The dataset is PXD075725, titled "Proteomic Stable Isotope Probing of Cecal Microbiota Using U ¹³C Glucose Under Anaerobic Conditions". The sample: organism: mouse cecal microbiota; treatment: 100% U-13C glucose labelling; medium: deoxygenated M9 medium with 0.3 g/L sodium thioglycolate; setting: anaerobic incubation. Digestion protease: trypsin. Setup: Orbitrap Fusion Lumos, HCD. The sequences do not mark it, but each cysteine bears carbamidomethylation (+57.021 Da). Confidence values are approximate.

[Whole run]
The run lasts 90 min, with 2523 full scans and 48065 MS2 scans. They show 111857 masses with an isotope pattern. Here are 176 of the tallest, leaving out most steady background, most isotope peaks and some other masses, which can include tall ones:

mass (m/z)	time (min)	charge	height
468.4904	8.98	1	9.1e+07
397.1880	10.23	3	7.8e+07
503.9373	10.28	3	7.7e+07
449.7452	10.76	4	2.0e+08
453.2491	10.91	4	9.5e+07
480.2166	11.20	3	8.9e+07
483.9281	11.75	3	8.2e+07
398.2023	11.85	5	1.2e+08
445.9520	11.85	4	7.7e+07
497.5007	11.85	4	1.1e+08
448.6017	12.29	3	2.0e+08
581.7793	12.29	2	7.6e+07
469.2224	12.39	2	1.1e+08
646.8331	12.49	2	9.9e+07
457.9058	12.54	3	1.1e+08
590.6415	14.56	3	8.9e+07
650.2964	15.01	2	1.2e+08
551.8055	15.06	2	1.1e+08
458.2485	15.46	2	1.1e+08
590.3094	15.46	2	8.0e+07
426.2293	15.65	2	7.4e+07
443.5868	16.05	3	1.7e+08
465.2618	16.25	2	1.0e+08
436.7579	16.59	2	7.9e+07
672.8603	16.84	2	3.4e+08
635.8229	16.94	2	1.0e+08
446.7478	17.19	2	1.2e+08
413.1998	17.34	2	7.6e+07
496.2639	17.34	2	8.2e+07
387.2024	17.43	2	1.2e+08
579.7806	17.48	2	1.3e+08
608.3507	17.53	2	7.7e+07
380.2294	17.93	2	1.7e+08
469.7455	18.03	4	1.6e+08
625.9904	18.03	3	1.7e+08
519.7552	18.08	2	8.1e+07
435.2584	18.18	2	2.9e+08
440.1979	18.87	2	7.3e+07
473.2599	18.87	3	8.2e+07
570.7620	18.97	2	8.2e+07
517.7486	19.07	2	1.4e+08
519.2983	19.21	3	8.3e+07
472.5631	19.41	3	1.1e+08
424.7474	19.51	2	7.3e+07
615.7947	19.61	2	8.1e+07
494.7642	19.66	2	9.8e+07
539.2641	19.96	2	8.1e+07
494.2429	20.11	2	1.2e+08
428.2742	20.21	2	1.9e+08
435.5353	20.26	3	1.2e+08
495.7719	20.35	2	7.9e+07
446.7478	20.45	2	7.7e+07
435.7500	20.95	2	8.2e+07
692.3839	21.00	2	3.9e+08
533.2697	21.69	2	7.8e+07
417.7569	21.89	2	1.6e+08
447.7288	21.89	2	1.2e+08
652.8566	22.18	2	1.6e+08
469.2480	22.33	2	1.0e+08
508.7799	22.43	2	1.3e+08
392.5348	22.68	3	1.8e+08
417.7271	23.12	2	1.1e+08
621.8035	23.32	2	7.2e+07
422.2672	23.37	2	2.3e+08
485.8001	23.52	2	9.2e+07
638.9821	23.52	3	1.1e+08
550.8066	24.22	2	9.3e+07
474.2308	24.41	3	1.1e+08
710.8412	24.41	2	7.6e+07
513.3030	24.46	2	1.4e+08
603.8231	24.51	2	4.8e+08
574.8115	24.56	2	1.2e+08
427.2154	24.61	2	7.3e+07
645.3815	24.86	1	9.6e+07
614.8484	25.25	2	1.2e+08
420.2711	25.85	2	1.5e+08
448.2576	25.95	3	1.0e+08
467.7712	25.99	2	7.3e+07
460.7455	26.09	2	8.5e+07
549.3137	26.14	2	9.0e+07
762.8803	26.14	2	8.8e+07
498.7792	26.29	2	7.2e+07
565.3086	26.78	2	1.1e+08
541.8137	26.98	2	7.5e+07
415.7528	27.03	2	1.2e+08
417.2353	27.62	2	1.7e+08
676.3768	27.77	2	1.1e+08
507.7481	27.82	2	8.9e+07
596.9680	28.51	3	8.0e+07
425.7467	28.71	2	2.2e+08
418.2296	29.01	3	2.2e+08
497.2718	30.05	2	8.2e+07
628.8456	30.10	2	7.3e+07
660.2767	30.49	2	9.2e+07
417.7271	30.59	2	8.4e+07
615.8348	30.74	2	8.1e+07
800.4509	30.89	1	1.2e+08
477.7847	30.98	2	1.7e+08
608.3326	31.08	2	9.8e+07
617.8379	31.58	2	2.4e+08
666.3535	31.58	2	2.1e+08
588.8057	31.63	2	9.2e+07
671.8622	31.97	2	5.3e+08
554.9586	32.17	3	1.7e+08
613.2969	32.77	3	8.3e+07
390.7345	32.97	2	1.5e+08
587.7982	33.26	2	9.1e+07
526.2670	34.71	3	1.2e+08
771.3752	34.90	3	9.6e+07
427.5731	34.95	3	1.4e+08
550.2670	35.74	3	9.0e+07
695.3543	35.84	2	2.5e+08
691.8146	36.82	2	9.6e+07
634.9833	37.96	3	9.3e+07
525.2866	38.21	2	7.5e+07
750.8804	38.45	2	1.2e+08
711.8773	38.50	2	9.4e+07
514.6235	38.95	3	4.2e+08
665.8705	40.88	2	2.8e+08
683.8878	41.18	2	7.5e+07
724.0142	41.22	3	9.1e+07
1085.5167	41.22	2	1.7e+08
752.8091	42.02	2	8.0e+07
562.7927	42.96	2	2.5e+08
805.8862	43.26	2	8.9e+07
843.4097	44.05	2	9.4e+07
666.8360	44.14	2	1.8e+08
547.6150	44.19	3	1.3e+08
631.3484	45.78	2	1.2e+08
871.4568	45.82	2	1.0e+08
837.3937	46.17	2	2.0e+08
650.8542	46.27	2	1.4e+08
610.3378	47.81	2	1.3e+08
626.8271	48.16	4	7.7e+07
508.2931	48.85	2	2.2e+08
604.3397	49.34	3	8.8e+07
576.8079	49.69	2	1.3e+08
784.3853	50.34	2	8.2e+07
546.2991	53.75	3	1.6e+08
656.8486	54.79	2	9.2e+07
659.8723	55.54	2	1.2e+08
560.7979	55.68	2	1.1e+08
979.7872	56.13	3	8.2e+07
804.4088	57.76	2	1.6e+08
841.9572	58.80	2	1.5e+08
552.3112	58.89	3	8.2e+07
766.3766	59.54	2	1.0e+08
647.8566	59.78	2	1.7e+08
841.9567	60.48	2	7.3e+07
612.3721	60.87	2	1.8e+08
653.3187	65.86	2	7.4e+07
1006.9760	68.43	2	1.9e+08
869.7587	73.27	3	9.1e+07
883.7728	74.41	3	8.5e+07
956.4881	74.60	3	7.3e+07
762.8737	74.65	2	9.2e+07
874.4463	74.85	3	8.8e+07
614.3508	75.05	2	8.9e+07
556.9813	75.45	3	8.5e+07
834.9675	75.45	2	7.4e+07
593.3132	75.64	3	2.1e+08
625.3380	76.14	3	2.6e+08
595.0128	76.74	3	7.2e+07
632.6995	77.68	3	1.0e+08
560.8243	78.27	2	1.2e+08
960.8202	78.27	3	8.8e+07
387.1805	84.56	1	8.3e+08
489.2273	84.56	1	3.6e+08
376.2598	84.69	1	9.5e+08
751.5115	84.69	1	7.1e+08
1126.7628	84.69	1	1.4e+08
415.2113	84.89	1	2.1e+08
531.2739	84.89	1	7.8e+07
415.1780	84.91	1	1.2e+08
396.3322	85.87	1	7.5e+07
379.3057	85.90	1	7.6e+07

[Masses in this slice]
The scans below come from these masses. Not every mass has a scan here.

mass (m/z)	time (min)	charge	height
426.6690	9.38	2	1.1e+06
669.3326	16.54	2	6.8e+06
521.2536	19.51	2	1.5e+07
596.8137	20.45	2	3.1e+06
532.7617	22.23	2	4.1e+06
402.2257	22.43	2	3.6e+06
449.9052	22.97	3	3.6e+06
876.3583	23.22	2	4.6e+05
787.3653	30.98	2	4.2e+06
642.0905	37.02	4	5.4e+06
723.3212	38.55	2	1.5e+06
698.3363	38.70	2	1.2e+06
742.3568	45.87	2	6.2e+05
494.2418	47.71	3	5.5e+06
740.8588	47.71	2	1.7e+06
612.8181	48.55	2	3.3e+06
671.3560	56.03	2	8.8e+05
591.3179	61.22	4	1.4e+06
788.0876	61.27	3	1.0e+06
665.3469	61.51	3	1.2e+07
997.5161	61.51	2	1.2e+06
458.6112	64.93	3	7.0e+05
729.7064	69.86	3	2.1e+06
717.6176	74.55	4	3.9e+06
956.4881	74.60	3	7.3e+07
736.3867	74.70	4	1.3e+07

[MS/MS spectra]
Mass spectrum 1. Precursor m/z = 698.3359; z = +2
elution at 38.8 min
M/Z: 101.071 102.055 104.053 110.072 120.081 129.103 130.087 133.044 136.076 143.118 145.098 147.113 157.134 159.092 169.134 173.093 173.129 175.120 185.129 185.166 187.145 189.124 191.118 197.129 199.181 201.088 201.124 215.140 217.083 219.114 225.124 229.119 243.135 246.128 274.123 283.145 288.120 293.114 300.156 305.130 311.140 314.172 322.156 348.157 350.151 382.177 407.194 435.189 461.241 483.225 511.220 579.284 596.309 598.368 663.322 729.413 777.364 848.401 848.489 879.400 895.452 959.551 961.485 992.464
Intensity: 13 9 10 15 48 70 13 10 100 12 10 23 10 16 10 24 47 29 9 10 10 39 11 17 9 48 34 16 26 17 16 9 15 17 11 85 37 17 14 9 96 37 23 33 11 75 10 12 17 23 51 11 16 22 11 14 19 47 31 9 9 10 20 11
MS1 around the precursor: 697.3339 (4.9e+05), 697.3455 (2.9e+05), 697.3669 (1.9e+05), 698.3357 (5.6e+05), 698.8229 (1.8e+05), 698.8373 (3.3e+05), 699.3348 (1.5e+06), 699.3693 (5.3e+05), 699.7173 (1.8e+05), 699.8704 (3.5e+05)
Call: TDAFIANGSSAWR
P(correct): 99%
Assignments:
175.120 y1
663.322 y6
777.364 y7
848.401 y8
961.485 y9
217.083 b2
288.120 b3
435.189 b4
407.194 a4
120.081 imm F
159.092 imm W

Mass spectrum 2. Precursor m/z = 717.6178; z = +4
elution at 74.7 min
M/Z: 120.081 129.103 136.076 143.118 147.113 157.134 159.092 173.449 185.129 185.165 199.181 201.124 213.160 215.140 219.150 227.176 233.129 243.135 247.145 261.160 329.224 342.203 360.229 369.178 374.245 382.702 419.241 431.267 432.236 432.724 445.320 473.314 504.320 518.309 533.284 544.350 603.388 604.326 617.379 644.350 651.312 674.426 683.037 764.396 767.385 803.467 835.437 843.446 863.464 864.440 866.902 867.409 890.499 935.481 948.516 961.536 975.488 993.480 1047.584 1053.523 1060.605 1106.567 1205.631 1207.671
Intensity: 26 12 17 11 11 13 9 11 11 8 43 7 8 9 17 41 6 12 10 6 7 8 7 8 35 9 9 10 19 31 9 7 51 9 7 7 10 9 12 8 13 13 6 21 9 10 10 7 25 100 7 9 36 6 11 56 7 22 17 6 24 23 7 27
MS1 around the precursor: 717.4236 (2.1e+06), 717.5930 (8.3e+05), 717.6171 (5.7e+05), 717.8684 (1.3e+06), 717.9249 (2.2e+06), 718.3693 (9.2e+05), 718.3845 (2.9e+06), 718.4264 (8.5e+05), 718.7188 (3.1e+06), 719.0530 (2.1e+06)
Call: AGVKPEQVDEVLMGCVIQAAQGQNVAR
P(correct): 60%
Assignments:
644.350 y6
843.446 y8
1053.523 b10
Another precursor seems to contribute: LAPGVDPNALVIEPYANPFR (3+), giving b2 185.129, y3 419.241, y4 533.284, b8 764.396, y6 767.385, y7 864.440, b10 948.516, y8 993.480, b11 1047.584, y9 1106.567, y10 1205.631

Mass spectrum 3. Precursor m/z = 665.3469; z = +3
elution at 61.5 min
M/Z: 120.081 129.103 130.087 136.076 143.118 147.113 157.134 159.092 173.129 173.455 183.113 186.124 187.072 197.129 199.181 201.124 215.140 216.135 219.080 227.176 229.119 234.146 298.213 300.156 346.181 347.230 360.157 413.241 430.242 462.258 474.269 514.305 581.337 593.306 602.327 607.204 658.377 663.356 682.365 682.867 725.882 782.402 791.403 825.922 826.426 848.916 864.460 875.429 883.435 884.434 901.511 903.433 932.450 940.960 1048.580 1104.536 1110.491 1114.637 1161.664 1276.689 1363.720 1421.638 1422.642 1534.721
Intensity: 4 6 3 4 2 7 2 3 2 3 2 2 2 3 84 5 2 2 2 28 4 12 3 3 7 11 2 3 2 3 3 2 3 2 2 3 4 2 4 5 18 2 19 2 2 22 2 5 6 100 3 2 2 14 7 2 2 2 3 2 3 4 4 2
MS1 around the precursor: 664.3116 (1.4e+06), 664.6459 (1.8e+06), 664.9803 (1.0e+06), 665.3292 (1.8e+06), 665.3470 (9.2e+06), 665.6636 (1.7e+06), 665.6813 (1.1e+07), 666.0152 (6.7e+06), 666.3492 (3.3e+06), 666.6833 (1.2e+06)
Call: LIADMSSDIFSRPVDISK
P(correct): 99%
Assignments:
147.113 y1
234.146 y2
347.230 y3
462.258 y4
658.377 y6
901.511 y8
1048.580 y9
1161.664 y10
581.337 y10^2
1276.689 y11
1363.720 y12
682.365 y12^2
725.882 y13^2
791.403 y14^2
848.916 y15^2
884.434 y16^2
227.176 b2
298.213 b3
413.241 b4
129.103 y1-H2O
130.087 y1-NH3
216.135 y2-H2O
782.402 y14-H2O^2
875.429 y16-H2O^2
199.181 a2
173.129 internal IS-CO
183.113 internal IS-H2O
187.072 internal AD
197.129 internal PV
201.124 internal IS
219.080 internal MS
229.119 internal DI
300.156 internal IAD
120.081 imm F
682.867 y12^2+i

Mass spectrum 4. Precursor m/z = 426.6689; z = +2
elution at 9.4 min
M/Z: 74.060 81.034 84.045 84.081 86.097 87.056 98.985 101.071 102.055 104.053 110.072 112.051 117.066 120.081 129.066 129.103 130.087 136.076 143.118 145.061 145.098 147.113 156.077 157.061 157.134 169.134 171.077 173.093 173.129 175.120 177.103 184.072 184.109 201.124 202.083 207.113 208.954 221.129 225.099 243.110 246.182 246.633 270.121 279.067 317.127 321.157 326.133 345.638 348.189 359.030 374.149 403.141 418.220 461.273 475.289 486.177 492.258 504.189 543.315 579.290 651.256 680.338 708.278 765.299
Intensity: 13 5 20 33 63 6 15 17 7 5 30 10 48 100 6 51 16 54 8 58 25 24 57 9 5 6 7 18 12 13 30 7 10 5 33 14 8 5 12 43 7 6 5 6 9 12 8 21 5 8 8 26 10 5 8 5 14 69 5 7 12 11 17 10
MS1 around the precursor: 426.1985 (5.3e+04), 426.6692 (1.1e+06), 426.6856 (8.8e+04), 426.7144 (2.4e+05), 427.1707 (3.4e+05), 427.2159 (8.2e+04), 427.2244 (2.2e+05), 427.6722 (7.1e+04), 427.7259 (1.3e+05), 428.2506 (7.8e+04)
Call: SGGFTCSH
P(correct): 99%
Assignments:
156.077 y1
243.110 y2
403.141 y3
504.189 y4
651.256 y5
326.133 y5^2
708.278 y6
765.299 y7
145.061 b2
202.083 b3
225.099 y2-H2O
486.177 y4-H2O
317.127 y5-H2O^2
345.638 y6-H2O^2
374.149 y7-H2O^2
184.072 b3-H2O
117.066 a2
74.060 imm T
110.072 imm H
120.081 imm F

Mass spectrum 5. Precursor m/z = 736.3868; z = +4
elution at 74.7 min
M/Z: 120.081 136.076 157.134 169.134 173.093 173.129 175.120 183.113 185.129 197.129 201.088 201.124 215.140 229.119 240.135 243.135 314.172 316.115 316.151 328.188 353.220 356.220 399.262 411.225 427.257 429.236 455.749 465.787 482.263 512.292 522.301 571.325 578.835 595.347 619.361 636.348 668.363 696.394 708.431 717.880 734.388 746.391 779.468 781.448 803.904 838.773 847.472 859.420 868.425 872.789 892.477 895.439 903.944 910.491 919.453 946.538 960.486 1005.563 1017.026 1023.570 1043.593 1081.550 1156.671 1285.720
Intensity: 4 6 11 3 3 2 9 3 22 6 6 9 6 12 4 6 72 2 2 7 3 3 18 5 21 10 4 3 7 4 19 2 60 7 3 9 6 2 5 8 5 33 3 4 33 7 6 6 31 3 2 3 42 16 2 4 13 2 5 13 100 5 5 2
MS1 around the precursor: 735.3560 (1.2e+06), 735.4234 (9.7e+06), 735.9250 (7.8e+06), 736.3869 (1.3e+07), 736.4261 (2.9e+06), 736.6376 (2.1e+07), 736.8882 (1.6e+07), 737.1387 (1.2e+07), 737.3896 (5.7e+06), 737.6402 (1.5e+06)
Call: LDVTPAALELLAEDGYDPEFGARPVKR
P(correct): 99%
Assignments:
175.120 y1
465.787 y8^2
1156.671 y10
578.835 y10^2
636.348 y11^2
717.880 y12^2
746.391 y13^2
803.904 y14^2
868.425 y15^2
903.944 y16^2
960.486 y17^2
1017.026 y18^2
1081.550 y19^2
838.773 y23^3
229.119 b2
328.188 b3
429.236 b4
668.363 b7
781.448 b8
910.491 b9
1023.570 b10
859.420 y15-H2O^2
895.439 y16-NH3^2
411.225 b4-H2O
892.477 b9-H2O
1005.563 b10-H2O
201.124 a2
157.134 internal AL-CO
169.134 internal PV-CO
173.093 internal AE-CO
185.129 internal AL
197.129 internal PV
201.088 internal AE
215.140 internal LE-CO
240.135 internal PAA
243.135 internal LE
314.172 internal ALE
316.115 internal AED
316.151 internal DVT
353.220 internal PAAL
356.220 internal LEL
427.257 internal ALEL
482.263 internal PAALE
595.347 internal PAALEL
120.081 imm F
136.076 imm Y

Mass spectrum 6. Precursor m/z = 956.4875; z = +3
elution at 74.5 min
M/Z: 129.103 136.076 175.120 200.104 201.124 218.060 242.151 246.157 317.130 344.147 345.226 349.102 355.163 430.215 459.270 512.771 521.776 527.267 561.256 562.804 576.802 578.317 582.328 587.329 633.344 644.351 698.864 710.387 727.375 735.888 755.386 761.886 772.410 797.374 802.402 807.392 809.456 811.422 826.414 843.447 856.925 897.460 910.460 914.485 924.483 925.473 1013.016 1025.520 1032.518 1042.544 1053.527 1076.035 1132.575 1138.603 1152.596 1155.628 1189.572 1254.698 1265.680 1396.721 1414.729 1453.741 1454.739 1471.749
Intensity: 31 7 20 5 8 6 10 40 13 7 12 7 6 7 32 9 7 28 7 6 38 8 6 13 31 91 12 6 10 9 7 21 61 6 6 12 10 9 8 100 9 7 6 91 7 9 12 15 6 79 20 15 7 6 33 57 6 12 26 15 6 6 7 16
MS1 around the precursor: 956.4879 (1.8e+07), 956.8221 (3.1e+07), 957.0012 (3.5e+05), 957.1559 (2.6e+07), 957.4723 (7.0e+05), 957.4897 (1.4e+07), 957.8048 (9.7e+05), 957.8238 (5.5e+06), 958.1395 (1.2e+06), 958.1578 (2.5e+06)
Call: AGVKPEQVDEVLMGCVIQAAQGQNVAR
P(correct): 99%
Assignments:
175.120 y1
246.157 y2
345.226 y3
459.270 y4
587.329 y5
644.351 y6
772.410 y7
843.447 y8
914.485 y9
1042.544 y10
521.776 y10^2
1155.628 y11
578.317 y11^2
1254.698 y12
1414.729 y13
1471.749 y14
582.328 b6
710.387 b7
809.456 b8
924.483 b9
1053.527 b10
527.267 b10^2
1152.596 b11
576.802 b11^2
1265.680 b12
633.344 b12^2
1396.721 b13
698.864 b13^2
1453.741 b14
727.375 b14^2
807.392 b15^2
856.925 b16^2
1013.016 b19^2
755.386 y7-NH3
826.414 y8-NH3
897.460 y9-NH3
1025.520 y10-NH3
1138.603 y11-NH3
200.104 internal QA
218.060 internal GC
242.151 internal IQ
317.130 internal GCV
344.147 internal VDE
349.102 internal MGC
355.163 internal PEQ
430.215 internal GCVI
1454.739 b14+i

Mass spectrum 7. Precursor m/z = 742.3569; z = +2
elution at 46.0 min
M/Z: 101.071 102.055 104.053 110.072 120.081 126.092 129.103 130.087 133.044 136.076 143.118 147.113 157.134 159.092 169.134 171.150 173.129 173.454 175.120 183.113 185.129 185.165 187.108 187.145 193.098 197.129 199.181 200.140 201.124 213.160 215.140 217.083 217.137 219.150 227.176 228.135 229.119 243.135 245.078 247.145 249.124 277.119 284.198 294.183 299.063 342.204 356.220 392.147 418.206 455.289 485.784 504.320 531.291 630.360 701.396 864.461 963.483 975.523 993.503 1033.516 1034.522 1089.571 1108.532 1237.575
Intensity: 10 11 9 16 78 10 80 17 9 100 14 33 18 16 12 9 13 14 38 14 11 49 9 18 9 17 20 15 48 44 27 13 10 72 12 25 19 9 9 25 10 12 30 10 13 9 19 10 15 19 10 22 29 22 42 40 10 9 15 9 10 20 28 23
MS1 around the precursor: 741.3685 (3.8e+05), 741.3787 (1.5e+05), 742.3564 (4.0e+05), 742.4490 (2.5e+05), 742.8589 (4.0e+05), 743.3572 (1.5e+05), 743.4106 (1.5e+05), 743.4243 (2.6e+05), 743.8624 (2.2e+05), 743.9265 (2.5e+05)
Call: VFEDEYAVIQDR
P(correct): 99%
Assignments:
175.120 y1
418.206 y3
531.291 y4
630.360 y5
701.396 y6
864.461 y7
993.503 y8
1108.532 y9
1237.575 y10
247.145 b2
219.150 a2
284.198 internal AVI
392.147 internal FED
101.071 imm Q
102.055 imm E
120.081 imm F
136.076 imm Y

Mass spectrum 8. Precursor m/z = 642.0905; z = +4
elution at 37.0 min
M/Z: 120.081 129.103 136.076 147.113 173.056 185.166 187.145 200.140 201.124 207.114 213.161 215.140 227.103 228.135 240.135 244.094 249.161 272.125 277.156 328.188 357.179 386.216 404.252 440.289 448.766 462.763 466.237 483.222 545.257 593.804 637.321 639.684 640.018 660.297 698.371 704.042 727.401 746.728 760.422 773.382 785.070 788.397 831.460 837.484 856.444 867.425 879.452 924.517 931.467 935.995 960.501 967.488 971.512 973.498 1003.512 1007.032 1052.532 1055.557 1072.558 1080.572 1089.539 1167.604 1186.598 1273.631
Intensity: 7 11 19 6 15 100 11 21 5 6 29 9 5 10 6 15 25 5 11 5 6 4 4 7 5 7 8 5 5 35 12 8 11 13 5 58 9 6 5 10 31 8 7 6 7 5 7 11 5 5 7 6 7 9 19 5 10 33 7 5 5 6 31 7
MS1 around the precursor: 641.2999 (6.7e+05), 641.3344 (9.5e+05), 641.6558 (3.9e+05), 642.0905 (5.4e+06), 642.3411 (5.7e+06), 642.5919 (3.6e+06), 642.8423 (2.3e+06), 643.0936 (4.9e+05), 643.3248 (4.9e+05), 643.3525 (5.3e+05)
Call: LVDGAPAAIKENISPEEADQIKEK
P(correct): 99%
Assignments:
147.113 y1
404.252 y3
760.422 y6
831.460 y7
960.501 y8
1089.539 y9
1186.598 y10
593.804 y10^2
1273.631 y11
637.321 y11^2
879.452 y15^2
935.995 y16^2
971.512 y17^2
1007.032 y18^2
1055.557 y19^2
704.042 y19^3
746.728 y21^3
785.070 y22^3
213.161 b2
328.188 b3
129.103 y1-H2O
1072.558 b21-H2O^2
185.166 a2
173.056 internal DG
200.140 internal NI-CO
201.124 internal IS
227.103 internal PE
228.135 internal NI
240.135 internal APA
244.094 internal EN
272.125 internal VDG
357.179 internal ENI

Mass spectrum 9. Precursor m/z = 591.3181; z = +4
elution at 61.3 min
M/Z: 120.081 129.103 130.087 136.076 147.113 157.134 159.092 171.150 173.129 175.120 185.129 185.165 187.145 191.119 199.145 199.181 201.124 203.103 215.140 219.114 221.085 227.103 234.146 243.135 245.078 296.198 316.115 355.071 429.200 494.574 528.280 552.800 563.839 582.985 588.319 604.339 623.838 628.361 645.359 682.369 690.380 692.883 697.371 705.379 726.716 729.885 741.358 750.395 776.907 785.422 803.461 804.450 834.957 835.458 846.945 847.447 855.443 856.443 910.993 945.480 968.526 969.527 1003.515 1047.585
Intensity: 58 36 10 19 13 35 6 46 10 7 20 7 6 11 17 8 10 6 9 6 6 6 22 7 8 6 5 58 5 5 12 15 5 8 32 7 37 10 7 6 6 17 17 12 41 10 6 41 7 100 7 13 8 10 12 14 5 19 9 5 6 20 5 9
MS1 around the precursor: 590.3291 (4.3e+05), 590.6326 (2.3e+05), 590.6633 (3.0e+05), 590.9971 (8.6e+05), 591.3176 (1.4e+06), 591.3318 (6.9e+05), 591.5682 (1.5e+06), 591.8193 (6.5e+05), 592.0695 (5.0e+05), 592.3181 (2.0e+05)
Call: LADEIKADIFAAGDKVDATAISK
P(correct): 99%
Assignments:
147.113 y1
234.146 y2
705.379 y7
804.450 y8
552.800 y11^2
588.319 y12^2
623.838 y13^2
697.371 y14^2
846.945 y17^2
910.993 y18^2
645.359 y19^3
726.716 y21^3
750.395 y22^3
185.129 b2
429.200 b4
856.443 b8
969.527 b9
129.103 y1-H2O
130.087 y1-NH3
201.124 y4-NH3^2
157.134 a2
191.119 internal FA-CO
215.140 internal EI-CO
219.114 internal FA
243.135 internal EI
245.078 internal DE
316.115 internal ADE
120.081 imm F
847.447 y17^2+i
Another precursor seems to contribute: KVGENPVMLLQQISSK (3+), giving b5 528.280, y6 690.380, y7 803.461, b8 855.443, b9 968.526, y9 1047.585

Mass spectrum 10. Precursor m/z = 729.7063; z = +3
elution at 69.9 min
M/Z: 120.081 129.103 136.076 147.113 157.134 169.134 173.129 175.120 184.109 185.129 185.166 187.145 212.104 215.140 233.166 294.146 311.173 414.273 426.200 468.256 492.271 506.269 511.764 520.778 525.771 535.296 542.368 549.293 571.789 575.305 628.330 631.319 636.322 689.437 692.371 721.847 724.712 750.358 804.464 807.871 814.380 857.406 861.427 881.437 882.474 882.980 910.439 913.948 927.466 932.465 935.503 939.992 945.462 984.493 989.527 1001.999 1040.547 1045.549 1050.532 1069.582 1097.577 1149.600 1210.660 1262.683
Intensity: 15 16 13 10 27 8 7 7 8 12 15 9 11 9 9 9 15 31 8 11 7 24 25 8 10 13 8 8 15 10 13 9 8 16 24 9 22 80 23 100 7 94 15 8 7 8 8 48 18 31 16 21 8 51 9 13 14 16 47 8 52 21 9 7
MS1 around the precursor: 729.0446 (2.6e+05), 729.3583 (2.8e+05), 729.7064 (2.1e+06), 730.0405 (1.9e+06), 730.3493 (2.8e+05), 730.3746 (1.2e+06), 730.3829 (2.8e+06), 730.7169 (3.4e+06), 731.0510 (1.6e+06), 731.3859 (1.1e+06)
Call: no confident match

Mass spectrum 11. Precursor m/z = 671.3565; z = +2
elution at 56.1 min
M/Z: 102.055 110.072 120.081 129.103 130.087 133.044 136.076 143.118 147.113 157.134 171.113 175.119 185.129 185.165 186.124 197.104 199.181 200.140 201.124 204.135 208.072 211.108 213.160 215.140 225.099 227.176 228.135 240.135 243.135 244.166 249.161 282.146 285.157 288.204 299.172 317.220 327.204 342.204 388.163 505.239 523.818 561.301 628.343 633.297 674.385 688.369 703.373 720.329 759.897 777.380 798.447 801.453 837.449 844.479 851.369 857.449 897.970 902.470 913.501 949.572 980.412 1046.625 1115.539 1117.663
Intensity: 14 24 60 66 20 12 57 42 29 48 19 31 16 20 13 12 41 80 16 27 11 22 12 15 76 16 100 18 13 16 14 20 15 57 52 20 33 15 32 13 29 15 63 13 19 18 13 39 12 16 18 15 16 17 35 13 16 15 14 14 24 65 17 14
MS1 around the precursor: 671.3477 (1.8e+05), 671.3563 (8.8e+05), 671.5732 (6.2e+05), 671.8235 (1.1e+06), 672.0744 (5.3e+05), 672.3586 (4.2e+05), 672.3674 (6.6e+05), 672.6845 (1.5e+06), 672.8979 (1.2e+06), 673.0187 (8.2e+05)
Call: LIDYYITGDLR
P(correct): 99%
Assignments:
175.119 y1
288.204 y2
561.301 y5
674.385 y6
837.449 y7
1115.539 y9
227.176 b2
342.204 b3
199.181 a2
136.076 imm Y

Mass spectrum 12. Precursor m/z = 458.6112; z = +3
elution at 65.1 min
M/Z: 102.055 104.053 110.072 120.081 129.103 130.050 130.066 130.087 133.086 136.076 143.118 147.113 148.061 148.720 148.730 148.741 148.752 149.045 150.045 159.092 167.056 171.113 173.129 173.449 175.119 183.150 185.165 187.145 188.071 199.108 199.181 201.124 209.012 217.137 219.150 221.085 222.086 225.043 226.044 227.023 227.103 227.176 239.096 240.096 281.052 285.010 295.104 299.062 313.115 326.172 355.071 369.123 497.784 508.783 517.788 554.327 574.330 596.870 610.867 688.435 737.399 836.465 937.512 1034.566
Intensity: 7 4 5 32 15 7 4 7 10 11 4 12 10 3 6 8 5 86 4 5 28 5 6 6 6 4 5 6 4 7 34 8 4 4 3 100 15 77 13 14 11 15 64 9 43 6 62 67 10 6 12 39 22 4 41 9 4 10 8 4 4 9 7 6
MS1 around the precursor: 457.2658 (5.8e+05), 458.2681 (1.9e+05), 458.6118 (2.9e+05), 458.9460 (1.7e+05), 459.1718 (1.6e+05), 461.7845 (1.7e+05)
Call: LLIPTVEKFWK
P(correct): 99%
Assignments:
147.113 y1
737.399 y5
836.465 y6
937.512 y7
1034.566 y8
517.788 y8^2
574.330 y9^2
227.176 b2
129.103 y1-H2O
130.087 y1-NH3
508.783 y8-H2O^2
199.181 a2
102.055 imm E
120.081 imm F
159.092 imm W

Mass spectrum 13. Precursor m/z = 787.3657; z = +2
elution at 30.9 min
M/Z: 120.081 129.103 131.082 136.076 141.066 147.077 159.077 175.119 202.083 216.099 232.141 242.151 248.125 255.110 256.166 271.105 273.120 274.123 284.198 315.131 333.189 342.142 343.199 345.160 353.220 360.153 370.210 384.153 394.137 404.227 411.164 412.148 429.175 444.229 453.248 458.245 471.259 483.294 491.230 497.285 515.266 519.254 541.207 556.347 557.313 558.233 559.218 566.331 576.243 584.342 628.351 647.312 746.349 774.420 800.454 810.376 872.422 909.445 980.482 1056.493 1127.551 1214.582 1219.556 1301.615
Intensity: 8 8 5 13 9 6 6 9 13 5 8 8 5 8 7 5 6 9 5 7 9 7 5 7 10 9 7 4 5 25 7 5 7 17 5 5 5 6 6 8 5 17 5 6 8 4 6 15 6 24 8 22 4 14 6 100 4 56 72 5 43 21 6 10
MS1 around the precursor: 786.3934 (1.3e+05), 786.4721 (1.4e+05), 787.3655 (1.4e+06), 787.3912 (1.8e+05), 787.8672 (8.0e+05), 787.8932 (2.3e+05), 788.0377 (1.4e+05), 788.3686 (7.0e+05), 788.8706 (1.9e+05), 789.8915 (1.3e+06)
Call: GTNSSFAVYQDATGR
P(correct): 99%
Assignments:
175.119 y1
232.141 y2
333.189 y3
404.227 y4
519.254 y5
647.312 y6
810.376 y7
909.445 y8
980.482 y9
1127.551 y10
1214.582 y11
1301.615 y12
159.077 b2
273.120 b3
360.153 b4
141.066 b2-H2O
255.110 b3-H2O
342.142 b4-H2O
429.175 b5-H2O
576.243 b6-H2O
746.349 b8-H2O
131.082 a2
202.083 internal NS
216.099 internal TN
315.131 internal QDA
120.081 imm F
136.076 imm Y

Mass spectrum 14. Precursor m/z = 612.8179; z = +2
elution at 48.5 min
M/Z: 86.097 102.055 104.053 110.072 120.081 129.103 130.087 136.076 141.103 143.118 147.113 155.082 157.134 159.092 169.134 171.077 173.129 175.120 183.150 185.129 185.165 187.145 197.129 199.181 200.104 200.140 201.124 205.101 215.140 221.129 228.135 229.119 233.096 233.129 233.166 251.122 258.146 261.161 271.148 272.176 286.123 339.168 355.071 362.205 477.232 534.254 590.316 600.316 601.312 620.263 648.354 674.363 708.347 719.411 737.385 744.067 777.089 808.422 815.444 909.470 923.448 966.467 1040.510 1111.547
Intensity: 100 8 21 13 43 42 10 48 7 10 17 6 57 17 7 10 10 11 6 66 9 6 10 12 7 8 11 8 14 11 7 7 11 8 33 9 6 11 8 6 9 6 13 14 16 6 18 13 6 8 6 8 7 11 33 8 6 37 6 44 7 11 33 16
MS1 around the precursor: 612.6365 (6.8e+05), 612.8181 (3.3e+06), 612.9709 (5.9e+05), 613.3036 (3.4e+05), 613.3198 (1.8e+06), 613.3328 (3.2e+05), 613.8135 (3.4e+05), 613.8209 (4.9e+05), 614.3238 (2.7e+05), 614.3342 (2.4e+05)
Call: IAMTAFLDSQK
P(correct): 99%
Assignments:
147.113 y1
362.205 y3
477.232 y4
590.316 y5
737.385 y6
808.422 y7
909.470 y8
1040.510 y9
1111.547 y10
185.129 b2
129.103 y1-H2O
130.087 y1-NH3
258.146 y2-NH3
157.134 a2
201.124 internal LD-CO
205.101 internal MT-CO
229.119 internal LD
233.096 internal MT
233.166 internal FL-CO
261.161 internal FL
86.097 imm L/I
104.053 imm M
120.081 imm F

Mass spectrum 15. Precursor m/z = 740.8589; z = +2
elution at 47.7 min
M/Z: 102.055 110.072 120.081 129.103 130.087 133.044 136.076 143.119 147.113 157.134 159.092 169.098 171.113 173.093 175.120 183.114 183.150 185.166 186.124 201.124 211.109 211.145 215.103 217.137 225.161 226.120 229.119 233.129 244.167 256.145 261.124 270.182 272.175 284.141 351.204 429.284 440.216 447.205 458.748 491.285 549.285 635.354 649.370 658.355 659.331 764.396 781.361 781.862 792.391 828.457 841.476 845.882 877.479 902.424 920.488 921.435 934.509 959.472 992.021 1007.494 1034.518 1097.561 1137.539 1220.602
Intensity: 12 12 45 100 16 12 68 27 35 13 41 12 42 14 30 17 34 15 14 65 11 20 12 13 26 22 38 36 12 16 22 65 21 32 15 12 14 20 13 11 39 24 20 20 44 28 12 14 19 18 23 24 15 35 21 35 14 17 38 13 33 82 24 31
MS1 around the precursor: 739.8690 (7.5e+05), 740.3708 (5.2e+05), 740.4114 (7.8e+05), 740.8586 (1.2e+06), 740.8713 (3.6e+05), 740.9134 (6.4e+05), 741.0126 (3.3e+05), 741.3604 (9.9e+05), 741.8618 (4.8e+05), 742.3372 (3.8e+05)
Call: YPWIEWDESKK
P(correct): 99%
Assignments:
147.113 y1
491.285 y4
792.391 y6
921.435 y7
1034.518 y8
1220.602 y9
659.331 y10^2
261.124 b2
447.205 b3
129.103 y1-H2O
130.087 y1-NH3
233.129 a2
102.055 imm E
136.076 imm Y
159.092 imm W
Another precursor seems to contribute: EVIGCGDIGAGVGFK (2+), giving b2 229.119, y3 351.204, y7 635.354, y10 920.488, y12 1137.539

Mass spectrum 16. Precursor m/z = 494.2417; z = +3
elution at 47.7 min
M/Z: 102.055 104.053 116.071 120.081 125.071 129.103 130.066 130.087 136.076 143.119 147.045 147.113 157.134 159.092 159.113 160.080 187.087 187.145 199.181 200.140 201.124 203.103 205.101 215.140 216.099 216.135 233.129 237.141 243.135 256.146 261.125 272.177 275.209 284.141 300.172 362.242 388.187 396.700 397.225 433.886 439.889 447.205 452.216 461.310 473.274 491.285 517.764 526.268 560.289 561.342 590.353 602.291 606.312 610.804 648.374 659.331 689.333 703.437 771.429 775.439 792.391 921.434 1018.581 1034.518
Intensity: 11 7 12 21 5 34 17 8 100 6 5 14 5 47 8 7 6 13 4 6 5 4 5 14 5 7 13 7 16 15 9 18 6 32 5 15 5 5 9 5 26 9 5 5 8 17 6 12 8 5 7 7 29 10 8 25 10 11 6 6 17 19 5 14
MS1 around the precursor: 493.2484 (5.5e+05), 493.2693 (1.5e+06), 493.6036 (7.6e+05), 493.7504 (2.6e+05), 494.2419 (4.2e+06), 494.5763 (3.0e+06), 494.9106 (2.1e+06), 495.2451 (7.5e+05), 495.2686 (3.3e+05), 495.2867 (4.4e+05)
Same neutral mass as scan 15, at another charge and at about the same time. Shared peaks include scan 15's b2, b3, y1, y4, y6, y7, y8 and y10^2.
Call: YPWIEWDESKK
P(correct): 99%
Assignments:
147.113 y1
275.209 y2
362.242 y3
491.285 y4
606.312 y5
792.391 y6
396.700 y6^2
921.434 y7
1034.518 y8
517.764 y8^2
610.804 y9^2
659.331 y10^2
439.889 y10^3
261.125 b2
447.205 b3
560.289 b4
689.333 b5
129.103 y1-H2O
130.087 y1-NH3
473.274 y4-H2O
237.141 y4-H2O^2
388.187 y6-NH3^2
452.216 y7-H2O^2
602.291 y9-NH3^2
233.129 a2
215.140 internal IE-CO
216.135 internal SK
243.135 internal IE
256.146 internal PW-CO
272.177 internal WI-CO
284.141 internal PW
300.172 internal WI
397.225 internal PWI
526.268 internal PWIE
102.055 imm E
136.076 imm Y
159.092 imm W

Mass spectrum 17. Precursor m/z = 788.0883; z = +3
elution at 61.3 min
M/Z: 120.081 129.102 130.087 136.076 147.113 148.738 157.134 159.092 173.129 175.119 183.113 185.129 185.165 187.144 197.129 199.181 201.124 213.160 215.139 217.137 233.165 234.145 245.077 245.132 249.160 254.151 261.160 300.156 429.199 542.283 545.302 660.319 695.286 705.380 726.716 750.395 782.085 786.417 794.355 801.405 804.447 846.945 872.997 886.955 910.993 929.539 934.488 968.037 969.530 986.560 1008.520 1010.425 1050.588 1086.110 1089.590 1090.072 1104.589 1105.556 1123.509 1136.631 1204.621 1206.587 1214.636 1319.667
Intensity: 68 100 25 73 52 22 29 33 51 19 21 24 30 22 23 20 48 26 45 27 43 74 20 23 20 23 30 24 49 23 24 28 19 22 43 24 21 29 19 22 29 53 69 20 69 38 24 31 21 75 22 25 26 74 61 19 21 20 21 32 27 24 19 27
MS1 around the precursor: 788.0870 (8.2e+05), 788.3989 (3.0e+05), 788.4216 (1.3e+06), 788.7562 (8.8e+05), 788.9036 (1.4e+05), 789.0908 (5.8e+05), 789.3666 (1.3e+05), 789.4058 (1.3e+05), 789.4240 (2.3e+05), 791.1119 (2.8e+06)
Same neutral mass as scan 9, in a different charge state and at about the same time. Shared peaks include that scan's y1, y2, y7, y8, y17^2, y18^2, y21^3 and y22^3.
Call: LADEIKADIFAAGDKVDATAISK
P(correct): 99%
Assignments:
147.113 y1
234.145 y2
705.380 y7
804.447 y8
1104.589 y11
846.945 y17^2
910.993 y18^2
726.716 y21^3
750.395 y22^3
185.129 b2
300.156 b3
429.199 b4
542.283 b5
969.530 b9
886.955 b17^2
1008.520 b20^2
129.102 y1-H2O
130.087 y1-NH3
201.124 y4-NH3^2
157.134 a2
782.085 precursor-H2O^3
120.081 imm F

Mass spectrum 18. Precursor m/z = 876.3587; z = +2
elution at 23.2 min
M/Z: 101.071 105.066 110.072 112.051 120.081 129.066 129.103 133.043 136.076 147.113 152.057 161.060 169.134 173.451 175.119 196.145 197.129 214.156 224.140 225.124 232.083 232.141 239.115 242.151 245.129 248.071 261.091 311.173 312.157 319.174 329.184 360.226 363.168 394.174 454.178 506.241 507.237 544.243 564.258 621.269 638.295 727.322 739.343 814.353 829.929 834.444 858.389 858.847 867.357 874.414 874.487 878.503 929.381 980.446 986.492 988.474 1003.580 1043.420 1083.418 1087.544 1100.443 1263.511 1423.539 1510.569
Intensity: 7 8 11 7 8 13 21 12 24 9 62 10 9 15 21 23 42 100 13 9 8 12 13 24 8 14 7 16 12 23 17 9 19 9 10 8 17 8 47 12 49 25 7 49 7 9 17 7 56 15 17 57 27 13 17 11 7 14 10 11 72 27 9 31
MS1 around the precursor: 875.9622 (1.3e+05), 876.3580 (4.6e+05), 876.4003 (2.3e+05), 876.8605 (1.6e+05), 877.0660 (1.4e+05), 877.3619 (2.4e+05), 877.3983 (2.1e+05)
Call: no confident match

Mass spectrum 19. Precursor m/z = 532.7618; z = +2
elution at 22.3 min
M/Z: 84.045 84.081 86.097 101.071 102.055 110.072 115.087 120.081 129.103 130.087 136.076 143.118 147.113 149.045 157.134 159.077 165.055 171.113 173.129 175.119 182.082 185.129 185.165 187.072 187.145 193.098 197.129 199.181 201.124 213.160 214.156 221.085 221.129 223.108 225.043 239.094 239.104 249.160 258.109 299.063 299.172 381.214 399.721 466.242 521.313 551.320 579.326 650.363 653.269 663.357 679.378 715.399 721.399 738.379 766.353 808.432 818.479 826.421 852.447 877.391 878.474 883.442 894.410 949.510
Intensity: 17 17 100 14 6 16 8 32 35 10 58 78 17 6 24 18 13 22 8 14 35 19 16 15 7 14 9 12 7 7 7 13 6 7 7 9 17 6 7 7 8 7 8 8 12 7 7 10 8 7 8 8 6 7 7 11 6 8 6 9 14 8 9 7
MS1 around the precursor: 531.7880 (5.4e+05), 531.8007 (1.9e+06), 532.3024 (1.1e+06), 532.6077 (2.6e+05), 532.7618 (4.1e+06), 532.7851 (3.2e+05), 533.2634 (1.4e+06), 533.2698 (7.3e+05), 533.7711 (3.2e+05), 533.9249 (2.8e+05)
Call: AVQLHGGYGY
P(correct): 99%
Assignments:
182.082 y1
239.104 y2
653.269 y6
766.353 y7
894.410 y8
171.113 b2
299.172 b3
663.357 b7
826.421 b8
883.442 b9
877.391 y8-NH3
143.118 a2
84.045 imm Q-NH3
86.097 imm L/I
101.071 imm Q
110.072 imm H
136.076 imm Y

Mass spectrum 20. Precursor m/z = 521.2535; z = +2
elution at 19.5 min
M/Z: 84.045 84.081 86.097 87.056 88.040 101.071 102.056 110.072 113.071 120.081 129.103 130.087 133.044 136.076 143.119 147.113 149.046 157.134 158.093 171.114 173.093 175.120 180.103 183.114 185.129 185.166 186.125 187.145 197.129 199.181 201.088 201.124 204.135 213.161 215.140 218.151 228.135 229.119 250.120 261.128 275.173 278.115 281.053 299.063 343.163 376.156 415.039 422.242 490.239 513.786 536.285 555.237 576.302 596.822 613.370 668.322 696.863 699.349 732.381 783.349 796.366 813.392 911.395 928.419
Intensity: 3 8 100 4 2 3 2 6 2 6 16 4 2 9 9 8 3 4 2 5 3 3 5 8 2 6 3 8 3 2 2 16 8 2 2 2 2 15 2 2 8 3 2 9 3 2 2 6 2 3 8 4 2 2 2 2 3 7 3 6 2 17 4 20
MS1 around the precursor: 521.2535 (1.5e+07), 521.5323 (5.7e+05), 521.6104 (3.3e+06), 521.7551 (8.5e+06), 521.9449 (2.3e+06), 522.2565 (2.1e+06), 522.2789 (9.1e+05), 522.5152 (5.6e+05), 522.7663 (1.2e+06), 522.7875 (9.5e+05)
Call: IDNYNFAGK
P(correct): 99%
Assignments:
147.113 y1
204.135 y2
275.173 y3
422.242 y4
536.285 y5
699.349 y6
813.392 y7
928.419 y8
229.119 b2
343.163 b3
129.103 y1-H2O
130.087 y1-NH3
186.125 y2-H2O
796.366 y7-NH3
911.395 y8-NH3
201.124 a2
250.120 internal NY-CO
278.115 internal NY
84.081 imm K-NH3
86.097 imm L/I
87.056 imm N
88.040 imm D
120.081 imm F
136.076 imm Y

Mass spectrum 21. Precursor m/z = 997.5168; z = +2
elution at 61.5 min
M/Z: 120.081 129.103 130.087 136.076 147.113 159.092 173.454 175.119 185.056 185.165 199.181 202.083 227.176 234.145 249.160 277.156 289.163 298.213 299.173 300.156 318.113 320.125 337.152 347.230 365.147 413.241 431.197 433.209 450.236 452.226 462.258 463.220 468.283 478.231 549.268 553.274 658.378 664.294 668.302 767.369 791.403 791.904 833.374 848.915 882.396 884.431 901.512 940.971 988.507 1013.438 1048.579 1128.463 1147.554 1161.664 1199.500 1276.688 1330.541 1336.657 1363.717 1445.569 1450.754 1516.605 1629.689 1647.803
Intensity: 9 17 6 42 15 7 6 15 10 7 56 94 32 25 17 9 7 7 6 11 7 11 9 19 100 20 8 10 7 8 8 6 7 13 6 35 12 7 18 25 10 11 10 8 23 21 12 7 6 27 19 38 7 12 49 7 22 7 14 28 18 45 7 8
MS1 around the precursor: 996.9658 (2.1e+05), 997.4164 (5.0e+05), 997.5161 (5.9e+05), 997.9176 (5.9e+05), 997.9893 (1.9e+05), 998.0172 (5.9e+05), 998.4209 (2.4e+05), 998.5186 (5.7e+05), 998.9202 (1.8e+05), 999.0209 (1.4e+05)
Same neutral mass as scan 3, at another charge and at about the same time. The peaks in common include scan 3's y8, y9, y10, y11, y12, y14^2, y15^2 and y16^2.
Call: LIADMSSDIFSRPVDISK
P(correct): 99%
Assignments:
147.113 y1
234.145 y2
347.230 y3
462.258 y4
658.378 y6
901.512 y8
1048.579 y9
1161.664 y10
1276.688 y11
1363.717 y12
1450.754 y13
791.403 y14^2
848.915 y15^2
884.431 y16^2
940.971 y17^2
227.176 b2
298.213 b3
413.241 b4
833.374 b8
1336.657 b12
1647.803 b15
129.103 y1-H2O
130.087 y1-NH3
199.181 a2
988.507 precursor-H2O^2
300.156 internal IAD
318.113 internal ADM
431.197 internal IADM
463.220 internal SDIF
120.081 imm F
791.904 y14^2+i

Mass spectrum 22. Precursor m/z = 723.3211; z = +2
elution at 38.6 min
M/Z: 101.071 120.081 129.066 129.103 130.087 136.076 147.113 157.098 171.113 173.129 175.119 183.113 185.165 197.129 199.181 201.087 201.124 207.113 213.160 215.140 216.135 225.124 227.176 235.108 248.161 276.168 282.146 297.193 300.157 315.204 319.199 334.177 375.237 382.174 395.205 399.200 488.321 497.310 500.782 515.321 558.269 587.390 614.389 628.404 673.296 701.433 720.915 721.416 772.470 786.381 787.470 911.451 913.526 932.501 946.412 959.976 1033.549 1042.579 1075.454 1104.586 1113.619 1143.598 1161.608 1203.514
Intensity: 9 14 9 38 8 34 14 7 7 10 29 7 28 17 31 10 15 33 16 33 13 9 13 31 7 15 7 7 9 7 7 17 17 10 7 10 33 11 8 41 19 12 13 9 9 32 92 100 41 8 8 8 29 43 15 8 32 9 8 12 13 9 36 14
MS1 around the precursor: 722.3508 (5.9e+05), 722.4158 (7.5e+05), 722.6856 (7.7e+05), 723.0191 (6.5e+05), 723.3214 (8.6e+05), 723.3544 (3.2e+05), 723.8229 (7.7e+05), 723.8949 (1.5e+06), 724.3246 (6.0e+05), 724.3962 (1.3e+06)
Call: EIGAECLDYGYR
P(correct): 99%
Assignments:
175.119 y1
395.205 y3
558.269 y4
673.296 y5
786.381 y6
946.412 y7
1075.454 y8
1203.514 y10
300.157 b3
225.124 b2-H2O
282.146 b3-H2O
215.140 a2
136.076 imm Y

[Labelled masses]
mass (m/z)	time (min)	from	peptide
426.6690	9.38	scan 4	SGGFTCSH
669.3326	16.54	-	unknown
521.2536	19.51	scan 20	IDNYNFAGK
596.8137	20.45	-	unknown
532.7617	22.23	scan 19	AVQLHGGYGY
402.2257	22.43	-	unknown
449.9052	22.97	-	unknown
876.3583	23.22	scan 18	unknown
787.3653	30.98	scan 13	GTNSSFAVYQDATGR
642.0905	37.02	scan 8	LVDGAPAAIKENISPEEADQIKEK
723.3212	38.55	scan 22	EIGAECLDYGYR
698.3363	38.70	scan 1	TDAFIANGSSAWR
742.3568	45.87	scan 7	VFEDEYAVIQDR
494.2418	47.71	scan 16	YPWIEWDESKK
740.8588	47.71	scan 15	YPWIEWDESKK
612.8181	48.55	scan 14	IAMTAFLDSQK
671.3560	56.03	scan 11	LIDYYITGDLR
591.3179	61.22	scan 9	LADEIKADIFAAGDKVDATAISK
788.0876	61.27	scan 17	LADEIKADIFAAGDKVDATAISK
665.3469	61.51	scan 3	LIADMSSDIFSRPVDISK
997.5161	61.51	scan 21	LIADMSSDIFSRPVDISK
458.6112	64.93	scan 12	LLIPTVEKFWK
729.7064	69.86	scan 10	unknown
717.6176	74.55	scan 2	AGVKPEQVDEVLMGCVIQAAQGQNVAR (uncertain)
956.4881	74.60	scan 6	AGVKPEQVDEVLMGCVIQAAQGQNVAR
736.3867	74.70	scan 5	LDVTPAALELLAEDGYDPEFGARPVKR